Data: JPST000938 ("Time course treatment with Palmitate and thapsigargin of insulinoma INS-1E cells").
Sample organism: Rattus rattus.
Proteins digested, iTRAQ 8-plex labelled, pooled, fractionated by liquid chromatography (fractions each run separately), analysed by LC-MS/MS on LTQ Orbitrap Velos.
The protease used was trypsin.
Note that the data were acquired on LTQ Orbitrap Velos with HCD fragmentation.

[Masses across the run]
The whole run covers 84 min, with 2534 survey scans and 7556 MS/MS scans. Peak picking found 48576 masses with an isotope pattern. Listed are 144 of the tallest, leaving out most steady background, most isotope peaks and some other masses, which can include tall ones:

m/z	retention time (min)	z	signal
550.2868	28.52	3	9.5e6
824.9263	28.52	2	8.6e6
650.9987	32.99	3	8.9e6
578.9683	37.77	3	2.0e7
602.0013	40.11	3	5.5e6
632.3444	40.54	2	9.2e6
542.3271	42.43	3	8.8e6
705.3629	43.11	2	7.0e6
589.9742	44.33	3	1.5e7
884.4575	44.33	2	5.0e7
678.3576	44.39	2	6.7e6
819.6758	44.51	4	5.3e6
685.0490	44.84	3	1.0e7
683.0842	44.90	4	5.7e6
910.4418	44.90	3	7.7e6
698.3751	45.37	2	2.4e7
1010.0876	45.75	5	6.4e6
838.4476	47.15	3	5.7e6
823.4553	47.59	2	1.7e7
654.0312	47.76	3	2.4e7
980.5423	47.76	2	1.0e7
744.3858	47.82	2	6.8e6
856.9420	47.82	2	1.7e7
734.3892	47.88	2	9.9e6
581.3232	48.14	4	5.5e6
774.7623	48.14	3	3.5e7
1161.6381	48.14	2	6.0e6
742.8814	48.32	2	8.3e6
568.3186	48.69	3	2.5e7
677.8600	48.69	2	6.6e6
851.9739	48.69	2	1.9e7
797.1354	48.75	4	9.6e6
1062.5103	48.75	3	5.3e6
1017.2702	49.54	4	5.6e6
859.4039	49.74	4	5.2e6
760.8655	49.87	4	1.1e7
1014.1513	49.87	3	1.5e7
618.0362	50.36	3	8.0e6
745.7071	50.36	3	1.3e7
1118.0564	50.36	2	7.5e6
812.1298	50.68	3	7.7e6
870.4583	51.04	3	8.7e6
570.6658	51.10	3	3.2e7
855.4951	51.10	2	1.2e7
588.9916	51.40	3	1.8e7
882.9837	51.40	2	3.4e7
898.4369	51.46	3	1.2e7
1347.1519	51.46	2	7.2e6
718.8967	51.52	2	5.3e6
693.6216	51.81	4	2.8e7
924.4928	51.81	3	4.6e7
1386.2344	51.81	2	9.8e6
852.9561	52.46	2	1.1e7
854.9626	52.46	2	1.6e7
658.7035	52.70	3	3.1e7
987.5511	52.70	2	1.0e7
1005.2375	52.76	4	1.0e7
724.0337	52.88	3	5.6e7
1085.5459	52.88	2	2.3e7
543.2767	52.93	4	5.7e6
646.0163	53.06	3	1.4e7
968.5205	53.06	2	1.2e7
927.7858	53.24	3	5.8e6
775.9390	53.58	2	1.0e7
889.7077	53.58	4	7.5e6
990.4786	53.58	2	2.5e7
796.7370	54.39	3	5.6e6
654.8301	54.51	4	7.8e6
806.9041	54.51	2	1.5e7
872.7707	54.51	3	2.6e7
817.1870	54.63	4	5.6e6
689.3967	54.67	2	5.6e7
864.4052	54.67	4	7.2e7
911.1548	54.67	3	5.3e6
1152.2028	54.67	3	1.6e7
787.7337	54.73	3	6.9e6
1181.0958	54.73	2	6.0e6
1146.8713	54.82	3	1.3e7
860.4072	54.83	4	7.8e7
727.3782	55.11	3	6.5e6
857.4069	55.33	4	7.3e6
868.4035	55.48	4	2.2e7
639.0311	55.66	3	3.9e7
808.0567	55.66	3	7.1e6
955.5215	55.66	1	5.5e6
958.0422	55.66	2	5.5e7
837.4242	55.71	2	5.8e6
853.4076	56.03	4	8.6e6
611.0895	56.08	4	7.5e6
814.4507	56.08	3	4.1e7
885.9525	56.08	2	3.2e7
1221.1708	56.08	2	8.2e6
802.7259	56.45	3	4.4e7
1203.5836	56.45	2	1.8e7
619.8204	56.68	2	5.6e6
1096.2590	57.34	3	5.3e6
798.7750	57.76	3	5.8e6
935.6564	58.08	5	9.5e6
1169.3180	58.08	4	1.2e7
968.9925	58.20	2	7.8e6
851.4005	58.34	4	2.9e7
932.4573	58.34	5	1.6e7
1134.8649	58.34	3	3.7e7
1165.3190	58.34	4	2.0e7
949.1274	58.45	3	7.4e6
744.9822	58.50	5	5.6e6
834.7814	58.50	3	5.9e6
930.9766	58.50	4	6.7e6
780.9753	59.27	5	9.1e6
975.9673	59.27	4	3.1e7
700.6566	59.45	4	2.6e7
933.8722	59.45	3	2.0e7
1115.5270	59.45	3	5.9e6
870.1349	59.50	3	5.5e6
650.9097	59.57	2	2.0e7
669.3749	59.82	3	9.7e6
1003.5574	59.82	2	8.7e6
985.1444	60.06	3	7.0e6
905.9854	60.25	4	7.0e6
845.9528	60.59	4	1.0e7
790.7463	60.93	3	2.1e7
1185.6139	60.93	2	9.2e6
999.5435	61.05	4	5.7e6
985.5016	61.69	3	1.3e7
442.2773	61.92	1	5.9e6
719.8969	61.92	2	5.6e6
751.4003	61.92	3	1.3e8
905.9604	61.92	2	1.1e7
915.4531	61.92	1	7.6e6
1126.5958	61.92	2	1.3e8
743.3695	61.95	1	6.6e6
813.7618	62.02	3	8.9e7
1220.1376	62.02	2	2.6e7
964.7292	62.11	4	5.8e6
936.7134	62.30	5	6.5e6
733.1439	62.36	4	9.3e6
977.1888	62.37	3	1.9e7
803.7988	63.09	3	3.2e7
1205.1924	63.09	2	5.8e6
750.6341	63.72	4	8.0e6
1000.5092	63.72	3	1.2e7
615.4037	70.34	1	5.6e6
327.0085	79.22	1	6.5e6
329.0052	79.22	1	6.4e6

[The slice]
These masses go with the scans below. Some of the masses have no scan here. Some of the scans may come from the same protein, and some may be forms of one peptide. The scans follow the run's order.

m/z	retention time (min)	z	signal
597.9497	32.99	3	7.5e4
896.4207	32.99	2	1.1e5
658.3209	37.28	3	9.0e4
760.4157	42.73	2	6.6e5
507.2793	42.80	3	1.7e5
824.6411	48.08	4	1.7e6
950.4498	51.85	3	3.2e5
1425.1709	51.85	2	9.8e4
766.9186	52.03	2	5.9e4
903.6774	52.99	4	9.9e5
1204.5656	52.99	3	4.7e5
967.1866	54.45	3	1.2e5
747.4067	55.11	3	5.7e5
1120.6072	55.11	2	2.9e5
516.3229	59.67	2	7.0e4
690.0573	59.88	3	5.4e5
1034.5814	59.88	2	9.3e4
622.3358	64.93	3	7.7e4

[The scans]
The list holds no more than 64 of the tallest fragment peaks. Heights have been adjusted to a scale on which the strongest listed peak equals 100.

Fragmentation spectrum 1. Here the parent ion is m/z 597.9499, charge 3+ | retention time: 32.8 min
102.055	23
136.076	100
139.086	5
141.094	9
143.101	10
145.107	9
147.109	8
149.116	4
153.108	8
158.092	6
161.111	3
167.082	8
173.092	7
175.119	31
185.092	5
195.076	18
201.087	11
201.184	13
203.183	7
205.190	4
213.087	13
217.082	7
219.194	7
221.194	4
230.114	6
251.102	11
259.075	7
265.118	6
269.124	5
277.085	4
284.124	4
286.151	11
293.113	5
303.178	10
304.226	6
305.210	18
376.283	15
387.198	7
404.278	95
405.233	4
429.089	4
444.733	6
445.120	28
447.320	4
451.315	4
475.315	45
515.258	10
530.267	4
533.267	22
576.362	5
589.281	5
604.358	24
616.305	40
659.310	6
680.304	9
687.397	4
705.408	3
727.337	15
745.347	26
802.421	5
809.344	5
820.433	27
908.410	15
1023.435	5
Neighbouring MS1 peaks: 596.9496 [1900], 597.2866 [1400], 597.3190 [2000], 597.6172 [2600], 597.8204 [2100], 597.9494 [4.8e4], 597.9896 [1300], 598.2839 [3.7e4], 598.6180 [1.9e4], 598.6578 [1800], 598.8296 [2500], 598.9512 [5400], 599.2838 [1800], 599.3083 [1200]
Ranked matches: {"[iTRAQ8plex]-VAETDYEM[Oxidation]ETQR": "very strong, 99%"}
From: Neurofibromin 1 (Nf1, A0A0G2JWL3, Rattus norvegicus)
Marked peaks: 102.055 immonium E; 136.076 immonium Y; 158.092 y1-NH3; 173.092 int(AE-CO); 175.119 y1; 201.087 int(AE); 217.082 int(TD); 230.114 int(TQ); 259.075 int(EM[Oxidation]-H2O); 265.118 int(YE-CO); 277.085 int(EM[Oxidation]); 286.151 y2-NH3; 293.113 int(YE); 303.178 y2; 305.210 tag ion; 376.283 a1; 387.198 y3-NH3; 404.278 b1; 447.320 a2; 475.315 b2; 515.258 y4-H2O; 533.267 y4; 576.362 a3; 604.358 b3; 616.305 y5-CH4SO; 680.304 y5; 687.397 b4-H2O; 705.408 b4; 745.347 y6-CH4SO; 802.421 b5-H2O; 809.344 y6; 820.433 b5; 908.410 y7-CH4SO; 1023.435 y8-CH4SO

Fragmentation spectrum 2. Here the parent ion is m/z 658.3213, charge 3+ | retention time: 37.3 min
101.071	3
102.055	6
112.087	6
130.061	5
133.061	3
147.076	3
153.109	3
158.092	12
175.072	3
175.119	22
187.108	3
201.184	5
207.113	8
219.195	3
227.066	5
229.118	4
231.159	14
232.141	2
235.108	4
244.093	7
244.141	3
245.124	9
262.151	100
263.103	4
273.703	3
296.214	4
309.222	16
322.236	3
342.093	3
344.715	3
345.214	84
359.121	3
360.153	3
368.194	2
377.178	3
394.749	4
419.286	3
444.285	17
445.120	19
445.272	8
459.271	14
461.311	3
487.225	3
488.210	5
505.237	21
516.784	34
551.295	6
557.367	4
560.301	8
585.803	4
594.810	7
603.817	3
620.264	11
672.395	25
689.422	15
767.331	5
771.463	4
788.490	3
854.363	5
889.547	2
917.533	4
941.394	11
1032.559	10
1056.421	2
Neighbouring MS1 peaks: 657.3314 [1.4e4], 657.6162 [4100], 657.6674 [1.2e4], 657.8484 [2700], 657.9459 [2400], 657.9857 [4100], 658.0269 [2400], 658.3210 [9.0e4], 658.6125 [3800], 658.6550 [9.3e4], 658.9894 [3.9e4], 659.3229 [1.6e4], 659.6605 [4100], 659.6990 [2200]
Ranked matches: {"[iTRAQ8plex]-RLDVEDSSFDQDSR": "very strong, 99%"}
From: Actin-binding LIM protein 2 (Ablim2, Q6KC51, Rattus norvegicus)
Marked peaks: 101.071 immonium Q; 102.055 immonium E; 112.087 immonium R-NH3; 147.076 int(SS-CO); 158.092 y1-NH3; 175.072 int(SS); 175.119 y1; 207.113 int(SF-CO); 229.118 int(LD); 231.159 b1 2+; 235.108 int(SF); 244.093 int(DQ); 244.141 y2-H2O; 245.124 y2-NH3; 262.151 y2; 263.103 int(FD); 345.214 b3 2+; 359.121 int(DQD); 360.153 y3-NH3; 377.178 y3; 394.749 b4 2+; 459.271 b5 2+; 461.311 b1; 487.225 y4-H2O; 488.210 y4-NH3; 505.237 y4; 516.784 b6 2+; 551.295 b7-H2O 2+; 557.367 b2-NH3; 560.301 b7 2+; 594.810 b8-H2O 2+; 603.817 b8 2+; 620.264 y5; 672.395 b3-NH3; 689.422 b3; 767.331 y6; 771.463 b4-NH3; 788.490 b4; 854.363 y7; 889.547 a5; 917.533 b5; 941.394 y8; 1032.559 b6; 1056.421 y9

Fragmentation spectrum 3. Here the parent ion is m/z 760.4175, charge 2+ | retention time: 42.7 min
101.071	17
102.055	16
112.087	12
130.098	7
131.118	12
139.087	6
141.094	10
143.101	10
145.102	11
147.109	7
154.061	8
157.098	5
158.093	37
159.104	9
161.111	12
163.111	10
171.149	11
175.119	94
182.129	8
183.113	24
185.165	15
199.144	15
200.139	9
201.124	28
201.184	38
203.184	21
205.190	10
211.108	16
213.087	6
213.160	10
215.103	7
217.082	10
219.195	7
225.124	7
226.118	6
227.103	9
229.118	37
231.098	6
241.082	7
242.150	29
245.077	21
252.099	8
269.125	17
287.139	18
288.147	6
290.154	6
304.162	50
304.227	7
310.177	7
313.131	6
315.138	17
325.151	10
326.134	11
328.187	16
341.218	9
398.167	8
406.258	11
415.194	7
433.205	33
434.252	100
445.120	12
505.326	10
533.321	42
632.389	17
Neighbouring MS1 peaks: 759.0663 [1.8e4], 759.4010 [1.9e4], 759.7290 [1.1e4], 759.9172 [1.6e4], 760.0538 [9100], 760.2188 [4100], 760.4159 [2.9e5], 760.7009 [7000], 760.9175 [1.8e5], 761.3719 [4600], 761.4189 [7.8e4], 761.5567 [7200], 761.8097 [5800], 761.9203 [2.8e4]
Ranked matches: {"[iTRAQ8plex]-EVVLQVDEER": "very strong, 99%"}
From: Myosin heavy chain 14 (Myh14, A0A8I6A9A3, Rattus norvegicus)
Marked peaks: 101.071 immonium Q; 102.055 immonium E; 112.087 immonium R-NH3; 158.093 y1-NH3; 171.149 int(VV-CO); 175.119 y1; 185.165 int(VL-CO); 199.144 int(VV); 213.160 int(VL); 215.103 int(VD); 217.082 int(DE-CO); 242.150 int(LQ); 245.077 int(DE); 287.139 y2-NH3; 288.147 y2-NH3 M+1; 304.162 y2; 341.218 int(VLQ); 406.258 a1; 415.194 y3-H2O; 433.205 y3; 434.252 b1; 505.326 a2; 533.321 b2; 632.389 b3

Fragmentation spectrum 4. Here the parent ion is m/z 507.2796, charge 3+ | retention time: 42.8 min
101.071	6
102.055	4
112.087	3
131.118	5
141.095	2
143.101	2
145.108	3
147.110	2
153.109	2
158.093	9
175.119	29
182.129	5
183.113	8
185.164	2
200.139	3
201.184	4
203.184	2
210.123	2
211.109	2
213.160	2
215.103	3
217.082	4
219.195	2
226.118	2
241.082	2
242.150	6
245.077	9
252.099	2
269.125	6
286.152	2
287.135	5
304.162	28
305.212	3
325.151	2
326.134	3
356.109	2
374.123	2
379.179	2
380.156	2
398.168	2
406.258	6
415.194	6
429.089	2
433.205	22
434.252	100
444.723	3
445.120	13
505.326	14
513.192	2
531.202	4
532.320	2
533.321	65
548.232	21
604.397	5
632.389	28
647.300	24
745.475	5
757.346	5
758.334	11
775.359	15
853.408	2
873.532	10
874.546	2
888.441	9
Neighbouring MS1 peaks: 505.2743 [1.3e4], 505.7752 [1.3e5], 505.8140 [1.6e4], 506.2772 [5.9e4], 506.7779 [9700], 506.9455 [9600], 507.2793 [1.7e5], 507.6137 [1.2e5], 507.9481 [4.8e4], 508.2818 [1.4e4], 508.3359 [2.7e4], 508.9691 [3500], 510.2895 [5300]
Same neutral mass as scan 3, in a different charge state and at about the same time. The peaks in common include that scan's b1, b2, b3, y1, y2 and y3.
Ranked matches: {"[iTRAQ8plex]-EVVLQVDEER": "very strong, 99%"}
From: Myosin heavy chain 14 (Myh14, A0A8I6A9A3, Rattus norvegicus)
Marked peaks: 101.071 immonium Q; 102.055 immonium E; 112.087 immonium R-NH3; 158.093 y1-NH3; 175.119 y1; 185.164 int(VL-CO); 213.160 int(VL); 215.103 int(VD); 217.082 int(DE-CO); 242.150 int(LQ); 245.077 int(DE); 286.152 y2-H2O; 287.135 y2-NH3; 304.162 y2; 305.212 tag ion; 356.109 int(DEE-H2O); 374.123 int(DEE); 379.179 y6-H2O 2+; 406.258 a1; 415.194 y3-H2O; 433.205 y3; 434.252 b1; 444.723 y7 2+; 505.326 a2; 531.202 y4-NH3; 533.321 b2; 548.232 y4; 604.397 a3; 632.389 b3; 647.300 y5; 745.475 b4; 757.346 y6-H2O; 758.334 y6-NH3; 775.359 y6; 873.532 b5; 874.546 b5 M+1; 888.441 y7

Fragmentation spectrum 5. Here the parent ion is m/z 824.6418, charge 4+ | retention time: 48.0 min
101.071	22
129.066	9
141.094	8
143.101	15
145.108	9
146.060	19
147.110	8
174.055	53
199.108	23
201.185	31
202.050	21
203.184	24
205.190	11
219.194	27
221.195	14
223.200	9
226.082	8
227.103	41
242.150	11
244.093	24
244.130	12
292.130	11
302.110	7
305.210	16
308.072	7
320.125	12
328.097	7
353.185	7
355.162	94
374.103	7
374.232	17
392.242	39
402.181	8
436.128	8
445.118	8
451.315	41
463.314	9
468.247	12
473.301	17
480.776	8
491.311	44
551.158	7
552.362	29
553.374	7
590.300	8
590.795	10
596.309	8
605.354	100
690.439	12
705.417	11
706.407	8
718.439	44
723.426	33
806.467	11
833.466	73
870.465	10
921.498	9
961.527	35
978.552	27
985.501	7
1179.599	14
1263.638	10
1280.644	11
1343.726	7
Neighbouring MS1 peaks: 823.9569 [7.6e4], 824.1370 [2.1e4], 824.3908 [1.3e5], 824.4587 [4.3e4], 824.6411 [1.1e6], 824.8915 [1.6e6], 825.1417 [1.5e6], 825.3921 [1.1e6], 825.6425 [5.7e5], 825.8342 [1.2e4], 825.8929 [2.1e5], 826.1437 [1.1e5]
Ranked matches: no confident match

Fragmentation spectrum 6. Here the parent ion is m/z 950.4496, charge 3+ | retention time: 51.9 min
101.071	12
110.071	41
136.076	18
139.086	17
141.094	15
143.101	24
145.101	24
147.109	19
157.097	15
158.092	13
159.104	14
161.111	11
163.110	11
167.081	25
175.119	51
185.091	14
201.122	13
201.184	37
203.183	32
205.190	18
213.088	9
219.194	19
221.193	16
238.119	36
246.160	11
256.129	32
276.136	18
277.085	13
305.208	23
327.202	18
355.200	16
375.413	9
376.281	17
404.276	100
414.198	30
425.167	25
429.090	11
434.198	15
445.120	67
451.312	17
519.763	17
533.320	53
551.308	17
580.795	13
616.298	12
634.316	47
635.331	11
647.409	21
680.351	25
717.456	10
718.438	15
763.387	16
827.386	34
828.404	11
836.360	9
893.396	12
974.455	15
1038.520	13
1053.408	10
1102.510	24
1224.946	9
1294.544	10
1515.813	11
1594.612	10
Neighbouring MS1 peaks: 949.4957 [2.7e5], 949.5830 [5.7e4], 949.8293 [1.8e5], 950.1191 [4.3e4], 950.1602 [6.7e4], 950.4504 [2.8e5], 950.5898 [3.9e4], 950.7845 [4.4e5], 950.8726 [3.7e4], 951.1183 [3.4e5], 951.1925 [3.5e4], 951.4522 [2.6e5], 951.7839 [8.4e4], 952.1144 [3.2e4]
Ranked matches: {"[iTRAQ8plex]-VM[Oxidation]EM[Oxidation]FQPSAVVLQC[Carbamidomethyl]GSDSLSGDR": "very strong, 99%"}
From: Histone deacetylase 1 (Hdac1, Q4QQW4, Rattus norvegicus)
Marked peaks: 101.071 immonium Q; 158.092 y1-NH3; 175.119 y1; 238.119 int(PSA-H2O); 256.129 int(PSA); 305.208 tag ion; 376.281 a1; 404.276 b1; 434.198 y4; 533.320 b2-H2O; 551.308 b2; 616.298 y6-H2O; 634.316 y6; 680.351 b3; 763.387 b4-CH4SO; 827.386 b4; 836.360 y8; 893.396 y9; 974.455 b5; 1038.520 b6-CH4SO; 1053.408 y10; 1102.510 b6; 1294.544 y12

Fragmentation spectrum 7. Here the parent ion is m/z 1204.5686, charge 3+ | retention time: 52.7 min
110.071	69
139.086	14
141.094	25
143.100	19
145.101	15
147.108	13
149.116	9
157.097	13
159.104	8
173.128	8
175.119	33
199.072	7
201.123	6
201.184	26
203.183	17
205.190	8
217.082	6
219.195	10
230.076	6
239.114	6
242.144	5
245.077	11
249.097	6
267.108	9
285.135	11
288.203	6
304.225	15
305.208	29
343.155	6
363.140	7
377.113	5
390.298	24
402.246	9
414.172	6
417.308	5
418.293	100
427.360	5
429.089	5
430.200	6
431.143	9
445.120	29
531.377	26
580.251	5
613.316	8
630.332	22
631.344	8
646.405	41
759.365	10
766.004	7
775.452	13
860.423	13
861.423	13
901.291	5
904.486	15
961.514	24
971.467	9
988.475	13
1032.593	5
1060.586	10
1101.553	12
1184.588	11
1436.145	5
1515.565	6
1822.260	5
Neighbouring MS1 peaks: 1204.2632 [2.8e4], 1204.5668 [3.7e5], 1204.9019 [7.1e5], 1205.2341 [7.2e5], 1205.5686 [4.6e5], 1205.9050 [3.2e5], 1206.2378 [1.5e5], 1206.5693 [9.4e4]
Ranked matches: {"[iTRAQ8plex]-IIDEEGVESINDM[Oxidation]FHENAM[Oxidation]LQTENNNLR": "very strong, 99%"}
From: Kinesin-like protein KIF21A (Kif21a, D3ZCG2, Rattus norvegicus)
Marked peaks: 110.071 immonium H; 157.097 int(GV); 173.128 int(SI-CO); 175.119 y1; 199.072 int(ES-H2O); 201.123 int(SI); 217.082 int(ES); 230.076 int(ND); 239.114 int(HE-CO); 245.077 int(DE); 249.097 int(HE-H2O); 267.108 int(HE); 285.135 int(FH); 288.203 y2; 305.208 tag ion; 343.155 int(IND); 377.113 int(NDM[Oxidation]); 390.298 a1; 402.246 y3; 414.172 int(FHE); 418.293 b1; 430.200 int(SIND); 431.143 int(DEEG); 531.377 b2; 613.316 y5-NH3; 630.332 y5; 631.344 y5 M+1; 646.405 b3; 759.365 y6; 775.452 b4; 860.423 y7; 861.423 y7 M+1; 904.486 b5; 961.514 b6; 971.467 y8-NH3; 988.475 y8; 1032.593 a7; 1060.586 b7; 1101.553 y9; 1184.588 y10-CH4SO

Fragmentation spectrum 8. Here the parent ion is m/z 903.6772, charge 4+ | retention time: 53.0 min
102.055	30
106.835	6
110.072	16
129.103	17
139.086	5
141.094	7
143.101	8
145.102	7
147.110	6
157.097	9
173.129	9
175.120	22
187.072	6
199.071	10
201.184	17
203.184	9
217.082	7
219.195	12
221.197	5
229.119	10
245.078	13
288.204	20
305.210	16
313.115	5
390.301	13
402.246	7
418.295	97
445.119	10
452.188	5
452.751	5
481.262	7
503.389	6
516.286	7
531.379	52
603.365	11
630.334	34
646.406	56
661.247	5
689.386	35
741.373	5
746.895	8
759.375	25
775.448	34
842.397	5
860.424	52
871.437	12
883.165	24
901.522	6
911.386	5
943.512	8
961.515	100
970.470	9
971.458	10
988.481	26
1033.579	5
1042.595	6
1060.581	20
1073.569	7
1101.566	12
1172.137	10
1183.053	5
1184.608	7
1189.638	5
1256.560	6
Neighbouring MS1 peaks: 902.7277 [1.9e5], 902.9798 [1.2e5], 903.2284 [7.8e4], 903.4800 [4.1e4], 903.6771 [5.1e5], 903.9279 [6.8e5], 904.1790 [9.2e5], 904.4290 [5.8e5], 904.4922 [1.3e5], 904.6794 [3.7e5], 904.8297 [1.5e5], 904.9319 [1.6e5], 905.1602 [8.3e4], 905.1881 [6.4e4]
Same neutral mass as scan 7, at another charge and at about the same time. Shared peaks include scan 7's y1, y2, y3, y5, y6, y7, y8 and y9.
Ranked matches: {"[iTRAQ8plex]-IIDEEGVESINDM[Oxidation]FHENAM[Oxidation]LQTENNNLR": "very strong, 99%"}
From: Kinesin-like protein KIF21A (Kif21a, D3ZCG2, Rattus norvegicus)
Marked peaks: 102.055 immonium E; 110.072 immonium H; 129.103 int(GV-CO); 157.097 int(GV); 175.120 y1; 187.072 int(EG); 199.071 int(ES-H2O); 217.082 int(ES); 229.119 int(ID); 245.078 int(DE); 288.204 y2; 305.210 tag ion; 390.301 a1; 402.246 y3; 418.295 b1; 452.188 int(HENA); 503.389 a2; 516.286 y4; 531.379 b2; 630.334 y5; 646.406 b3; 741.373 y6-H2O; 759.375 y6; 775.448 b4; 842.397 y7-H2O; 860.424 y7; 943.512 b6-H2O; 961.515 b6; 970.470 y8-H2O; 971.458 y8-NH3; 988.481 y8; 1060.581 b7; 1101.566 y9; 1184.608 y10-CH4SO; 1189.638 b8

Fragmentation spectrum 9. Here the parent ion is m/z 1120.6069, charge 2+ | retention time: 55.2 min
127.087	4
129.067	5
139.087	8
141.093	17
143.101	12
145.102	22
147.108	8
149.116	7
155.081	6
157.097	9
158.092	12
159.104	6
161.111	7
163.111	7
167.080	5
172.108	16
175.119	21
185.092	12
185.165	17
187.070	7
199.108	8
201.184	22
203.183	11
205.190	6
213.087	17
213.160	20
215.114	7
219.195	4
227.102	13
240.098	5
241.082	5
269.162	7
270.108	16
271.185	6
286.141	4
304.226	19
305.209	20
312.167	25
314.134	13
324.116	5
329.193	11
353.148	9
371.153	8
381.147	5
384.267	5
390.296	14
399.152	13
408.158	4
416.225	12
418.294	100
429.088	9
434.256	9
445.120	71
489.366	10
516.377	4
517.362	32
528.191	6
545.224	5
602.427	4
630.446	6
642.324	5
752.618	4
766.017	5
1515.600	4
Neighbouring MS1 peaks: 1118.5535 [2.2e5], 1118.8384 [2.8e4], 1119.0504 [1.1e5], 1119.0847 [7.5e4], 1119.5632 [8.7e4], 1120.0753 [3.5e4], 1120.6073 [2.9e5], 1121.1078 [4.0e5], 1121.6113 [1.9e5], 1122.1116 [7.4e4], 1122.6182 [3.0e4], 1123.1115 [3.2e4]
Ranked matches: {"[iTRAQ8plex]-LVLVLPDGEEQTPESPGR": "strong, 90%"}
From: Germinal-center associated nuclear protein (Mcm3ap, A6JKD0, Rattus norvegicus)
Marked peaks: 158.092 y1-NH3; 175.119 y1; 215.114 y2-NH3; 270.108 int(PDG); 305.209 tag ion; 312.167 y3-NH3; 314.134 int(PES); 329.193 y3; 371.153 int(ESPG); 390.296 a1; 399.152 int(PDGE); 416.225 y4; 418.294 b1; 489.366 a2; 517.362 b2; 528.191 int(PDGEE); 630.446 b3; 642.324 y6

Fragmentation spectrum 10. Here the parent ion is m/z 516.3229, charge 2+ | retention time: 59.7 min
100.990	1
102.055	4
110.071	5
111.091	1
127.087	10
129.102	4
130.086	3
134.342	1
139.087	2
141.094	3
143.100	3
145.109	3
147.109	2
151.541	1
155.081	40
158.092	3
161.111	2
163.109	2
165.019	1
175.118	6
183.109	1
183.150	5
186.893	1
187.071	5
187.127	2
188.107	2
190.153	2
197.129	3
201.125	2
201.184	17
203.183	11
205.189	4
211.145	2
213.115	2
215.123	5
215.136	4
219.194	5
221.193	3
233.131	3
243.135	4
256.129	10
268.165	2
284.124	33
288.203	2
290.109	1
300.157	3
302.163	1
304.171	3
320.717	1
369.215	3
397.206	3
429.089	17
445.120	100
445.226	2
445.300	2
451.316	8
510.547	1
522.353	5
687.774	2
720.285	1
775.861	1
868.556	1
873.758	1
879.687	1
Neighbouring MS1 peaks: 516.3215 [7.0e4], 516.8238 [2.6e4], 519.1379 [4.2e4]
Ranked matches: unidentified

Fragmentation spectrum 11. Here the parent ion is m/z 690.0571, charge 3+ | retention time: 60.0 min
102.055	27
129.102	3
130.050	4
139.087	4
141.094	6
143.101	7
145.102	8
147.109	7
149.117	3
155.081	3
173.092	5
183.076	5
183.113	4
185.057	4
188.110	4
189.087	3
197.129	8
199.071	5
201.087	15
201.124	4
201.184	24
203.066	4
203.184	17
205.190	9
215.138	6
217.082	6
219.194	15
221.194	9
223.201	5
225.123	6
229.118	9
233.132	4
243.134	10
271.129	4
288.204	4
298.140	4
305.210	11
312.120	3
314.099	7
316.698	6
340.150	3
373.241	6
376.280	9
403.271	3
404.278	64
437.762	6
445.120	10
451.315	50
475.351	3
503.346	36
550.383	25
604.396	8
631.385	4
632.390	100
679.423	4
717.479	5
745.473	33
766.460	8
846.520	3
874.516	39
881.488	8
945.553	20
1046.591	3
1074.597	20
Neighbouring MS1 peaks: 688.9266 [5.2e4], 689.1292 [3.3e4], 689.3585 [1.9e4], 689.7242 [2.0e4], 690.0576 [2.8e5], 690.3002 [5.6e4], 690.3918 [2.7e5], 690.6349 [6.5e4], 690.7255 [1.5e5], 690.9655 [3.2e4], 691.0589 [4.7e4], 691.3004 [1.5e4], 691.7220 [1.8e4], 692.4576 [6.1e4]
Ranked matches: {"[iTRAQ8plex]-VVEIEAEIDSEVK[iTRAQ8plex]": "very strong, 99%"}
From: Nuclear autoantigenic sperm protein (Nasp, Q66HD3, Rattus norvegicus)
Marked peaks: 102.055 immonium E; 173.092 int(EA-CO); 183.076 int(EA-H2O); 185.057 int(DS-H2O); 189.087 int(SE-CO); 199.071 int(SE-H2O); 201.087 int(EA); 201.124 int(VE-CO); 203.066 int(DS); 215.138 int(EI-CO); 217.082 int(SE); 225.123 int(EI-H2O); 229.118 int(VE); 243.134 int(EI); 305.210 tag ion; 376.280 a1; 404.278 b1; 451.315 y1; 475.351 a2; 503.346 b2; 550.383 y2; 604.396 a3; 632.390 b3; 679.423 y3; 717.479 a4; 745.473 b4; 766.460 y4; 846.520 a5; 874.516 b5; 881.488 y5; 945.553 b6; 1046.591 a7; 1074.597 b7

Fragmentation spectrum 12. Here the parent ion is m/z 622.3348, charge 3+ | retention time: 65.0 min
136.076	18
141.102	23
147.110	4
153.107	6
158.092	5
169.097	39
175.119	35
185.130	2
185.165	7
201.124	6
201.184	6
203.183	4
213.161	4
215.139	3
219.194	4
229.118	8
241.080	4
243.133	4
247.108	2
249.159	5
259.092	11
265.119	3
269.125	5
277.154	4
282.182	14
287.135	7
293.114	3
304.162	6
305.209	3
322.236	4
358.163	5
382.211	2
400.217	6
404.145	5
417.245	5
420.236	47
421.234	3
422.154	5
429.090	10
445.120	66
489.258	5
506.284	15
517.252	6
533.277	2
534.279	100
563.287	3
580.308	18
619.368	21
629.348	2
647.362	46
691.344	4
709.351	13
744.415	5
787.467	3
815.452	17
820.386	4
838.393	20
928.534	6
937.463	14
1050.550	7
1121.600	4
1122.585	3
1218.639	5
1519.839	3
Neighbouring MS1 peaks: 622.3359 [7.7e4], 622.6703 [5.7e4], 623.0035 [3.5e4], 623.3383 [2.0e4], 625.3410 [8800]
Ranked matches: {"[iTRAQ8plex]-DNIPALVEEYLER": "very strong, 99%"}
From: Activating signal cointegrator 1 complex subunit 2 (Ascc2, A0A8I6ANY1, Rattus norvegicus)
Marked peaks: 136.076 immonium Y; 141.102 int(PA-CO); 158.092 y1-NH3; 169.097 int(PA); 175.119 y1; 185.130 int(AL); 185.165 int(LV-CO); 201.124 int(VE-CO); 213.161 int(LV); 215.139 int(LE-CO); 229.118 int(VE); 241.080 int(EE-H2O); 243.133 int(LE); 249.159 int(YL-CO); 259.092 int(EE); 265.119 int(EY-CO); 277.154 int(YL); 282.182 int(IPA); 287.135 y2-NH3; 293.114 int(EY); 304.162 y2; 305.209 tag ion; 358.163 int(VEE); 400.217 y3-NH3; 404.145 int(EEY-H2O); 417.245 y3; 420.236 b1; 421.234 b1 M+1; 422.154 int(EEY); 506.284 a2; 517.252 b2-NH3; 534.279 b2; 563.287 y4-NH3; 580.308 y4; 619.368 a3; 629.348 b3-H2O; 647.362 b3; 691.344 y5-H2O; 709.351 y5; 744.415 b4; 787.467 a5; 815.452 b5; 820.386 y6-H2O; 838.393 y6; 928.534 b6; 937.463 y7; 1050.550 y8; 1121.600 y9; 1122.585 y9 M+1; 1218.639 y10

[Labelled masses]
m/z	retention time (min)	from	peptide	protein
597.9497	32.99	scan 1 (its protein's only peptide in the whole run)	[iTRAQ8plex]-VAETDYEM[Oxidation]ETQR	Nf1 (rests on one peptide)
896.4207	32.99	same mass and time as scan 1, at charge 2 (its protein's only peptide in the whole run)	[iTRAQ8plex]-VAETDYEM[Oxidation]ETQR	Nf1 (rests on one peptide)
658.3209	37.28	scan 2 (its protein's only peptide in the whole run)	[iTRAQ8plex]-RLDVEDSSFDQDSR	Ablim2 (rests on one peptide)
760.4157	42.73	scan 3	[iTRAQ8plex]-EVVLQVDEER	Myh14
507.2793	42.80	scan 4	[iTRAQ8plex]-EVVLQVDEER	Myh14
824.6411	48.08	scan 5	no label	-
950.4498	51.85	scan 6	[iTRAQ8plex]-VM[Oxidation]EM[Oxidation]FQPSAVVLQC[Carbamidomethyl]GSDSLSGDR	Hdac1
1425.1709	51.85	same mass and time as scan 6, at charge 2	[iTRAQ8plex]-VM[Oxidation]EM[Oxidation]FQPSAVVLQC[Carbamidomethyl]GSDSLSGDR	Hdac1
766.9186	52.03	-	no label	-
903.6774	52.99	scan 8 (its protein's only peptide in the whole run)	[iTRAQ8plex]-IIDEEGVESINDM[Oxidation]FHENAM[Oxidation]LQTENNNLR	Kif21a (rests on one peptide)
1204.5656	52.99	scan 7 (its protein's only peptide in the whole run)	[iTRAQ8plex]-IIDEEGVESINDM[Oxidation]FHENAM[Oxidation]LQTENNNLR	Kif21a (rests on one peptide)
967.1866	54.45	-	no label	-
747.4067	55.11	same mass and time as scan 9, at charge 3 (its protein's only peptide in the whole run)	[iTRAQ8plex]-LVLVLPDGEEQTPESPGR	Mcm3ap (rests on one peptide)
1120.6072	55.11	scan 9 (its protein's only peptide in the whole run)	[iTRAQ8plex]-LVLVLPDGEEQTPESPGR	Mcm3ap (rests on one peptide)
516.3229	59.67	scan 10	no label	-
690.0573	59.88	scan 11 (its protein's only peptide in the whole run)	[iTRAQ8plex]-VVEIEAEIDSEVK[iTRAQ8plex]	Nasp (rests on one peptide)
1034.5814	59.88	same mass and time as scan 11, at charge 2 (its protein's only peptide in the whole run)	[iTRAQ8plex]-VVEIEAEIDSEVK[iTRAQ8plex]	Nasp (rests on one peptide)
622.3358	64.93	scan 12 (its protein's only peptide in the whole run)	[iTRAQ8plex]-DNIPALVEEYLER	Ascc2 (rests on one peptide)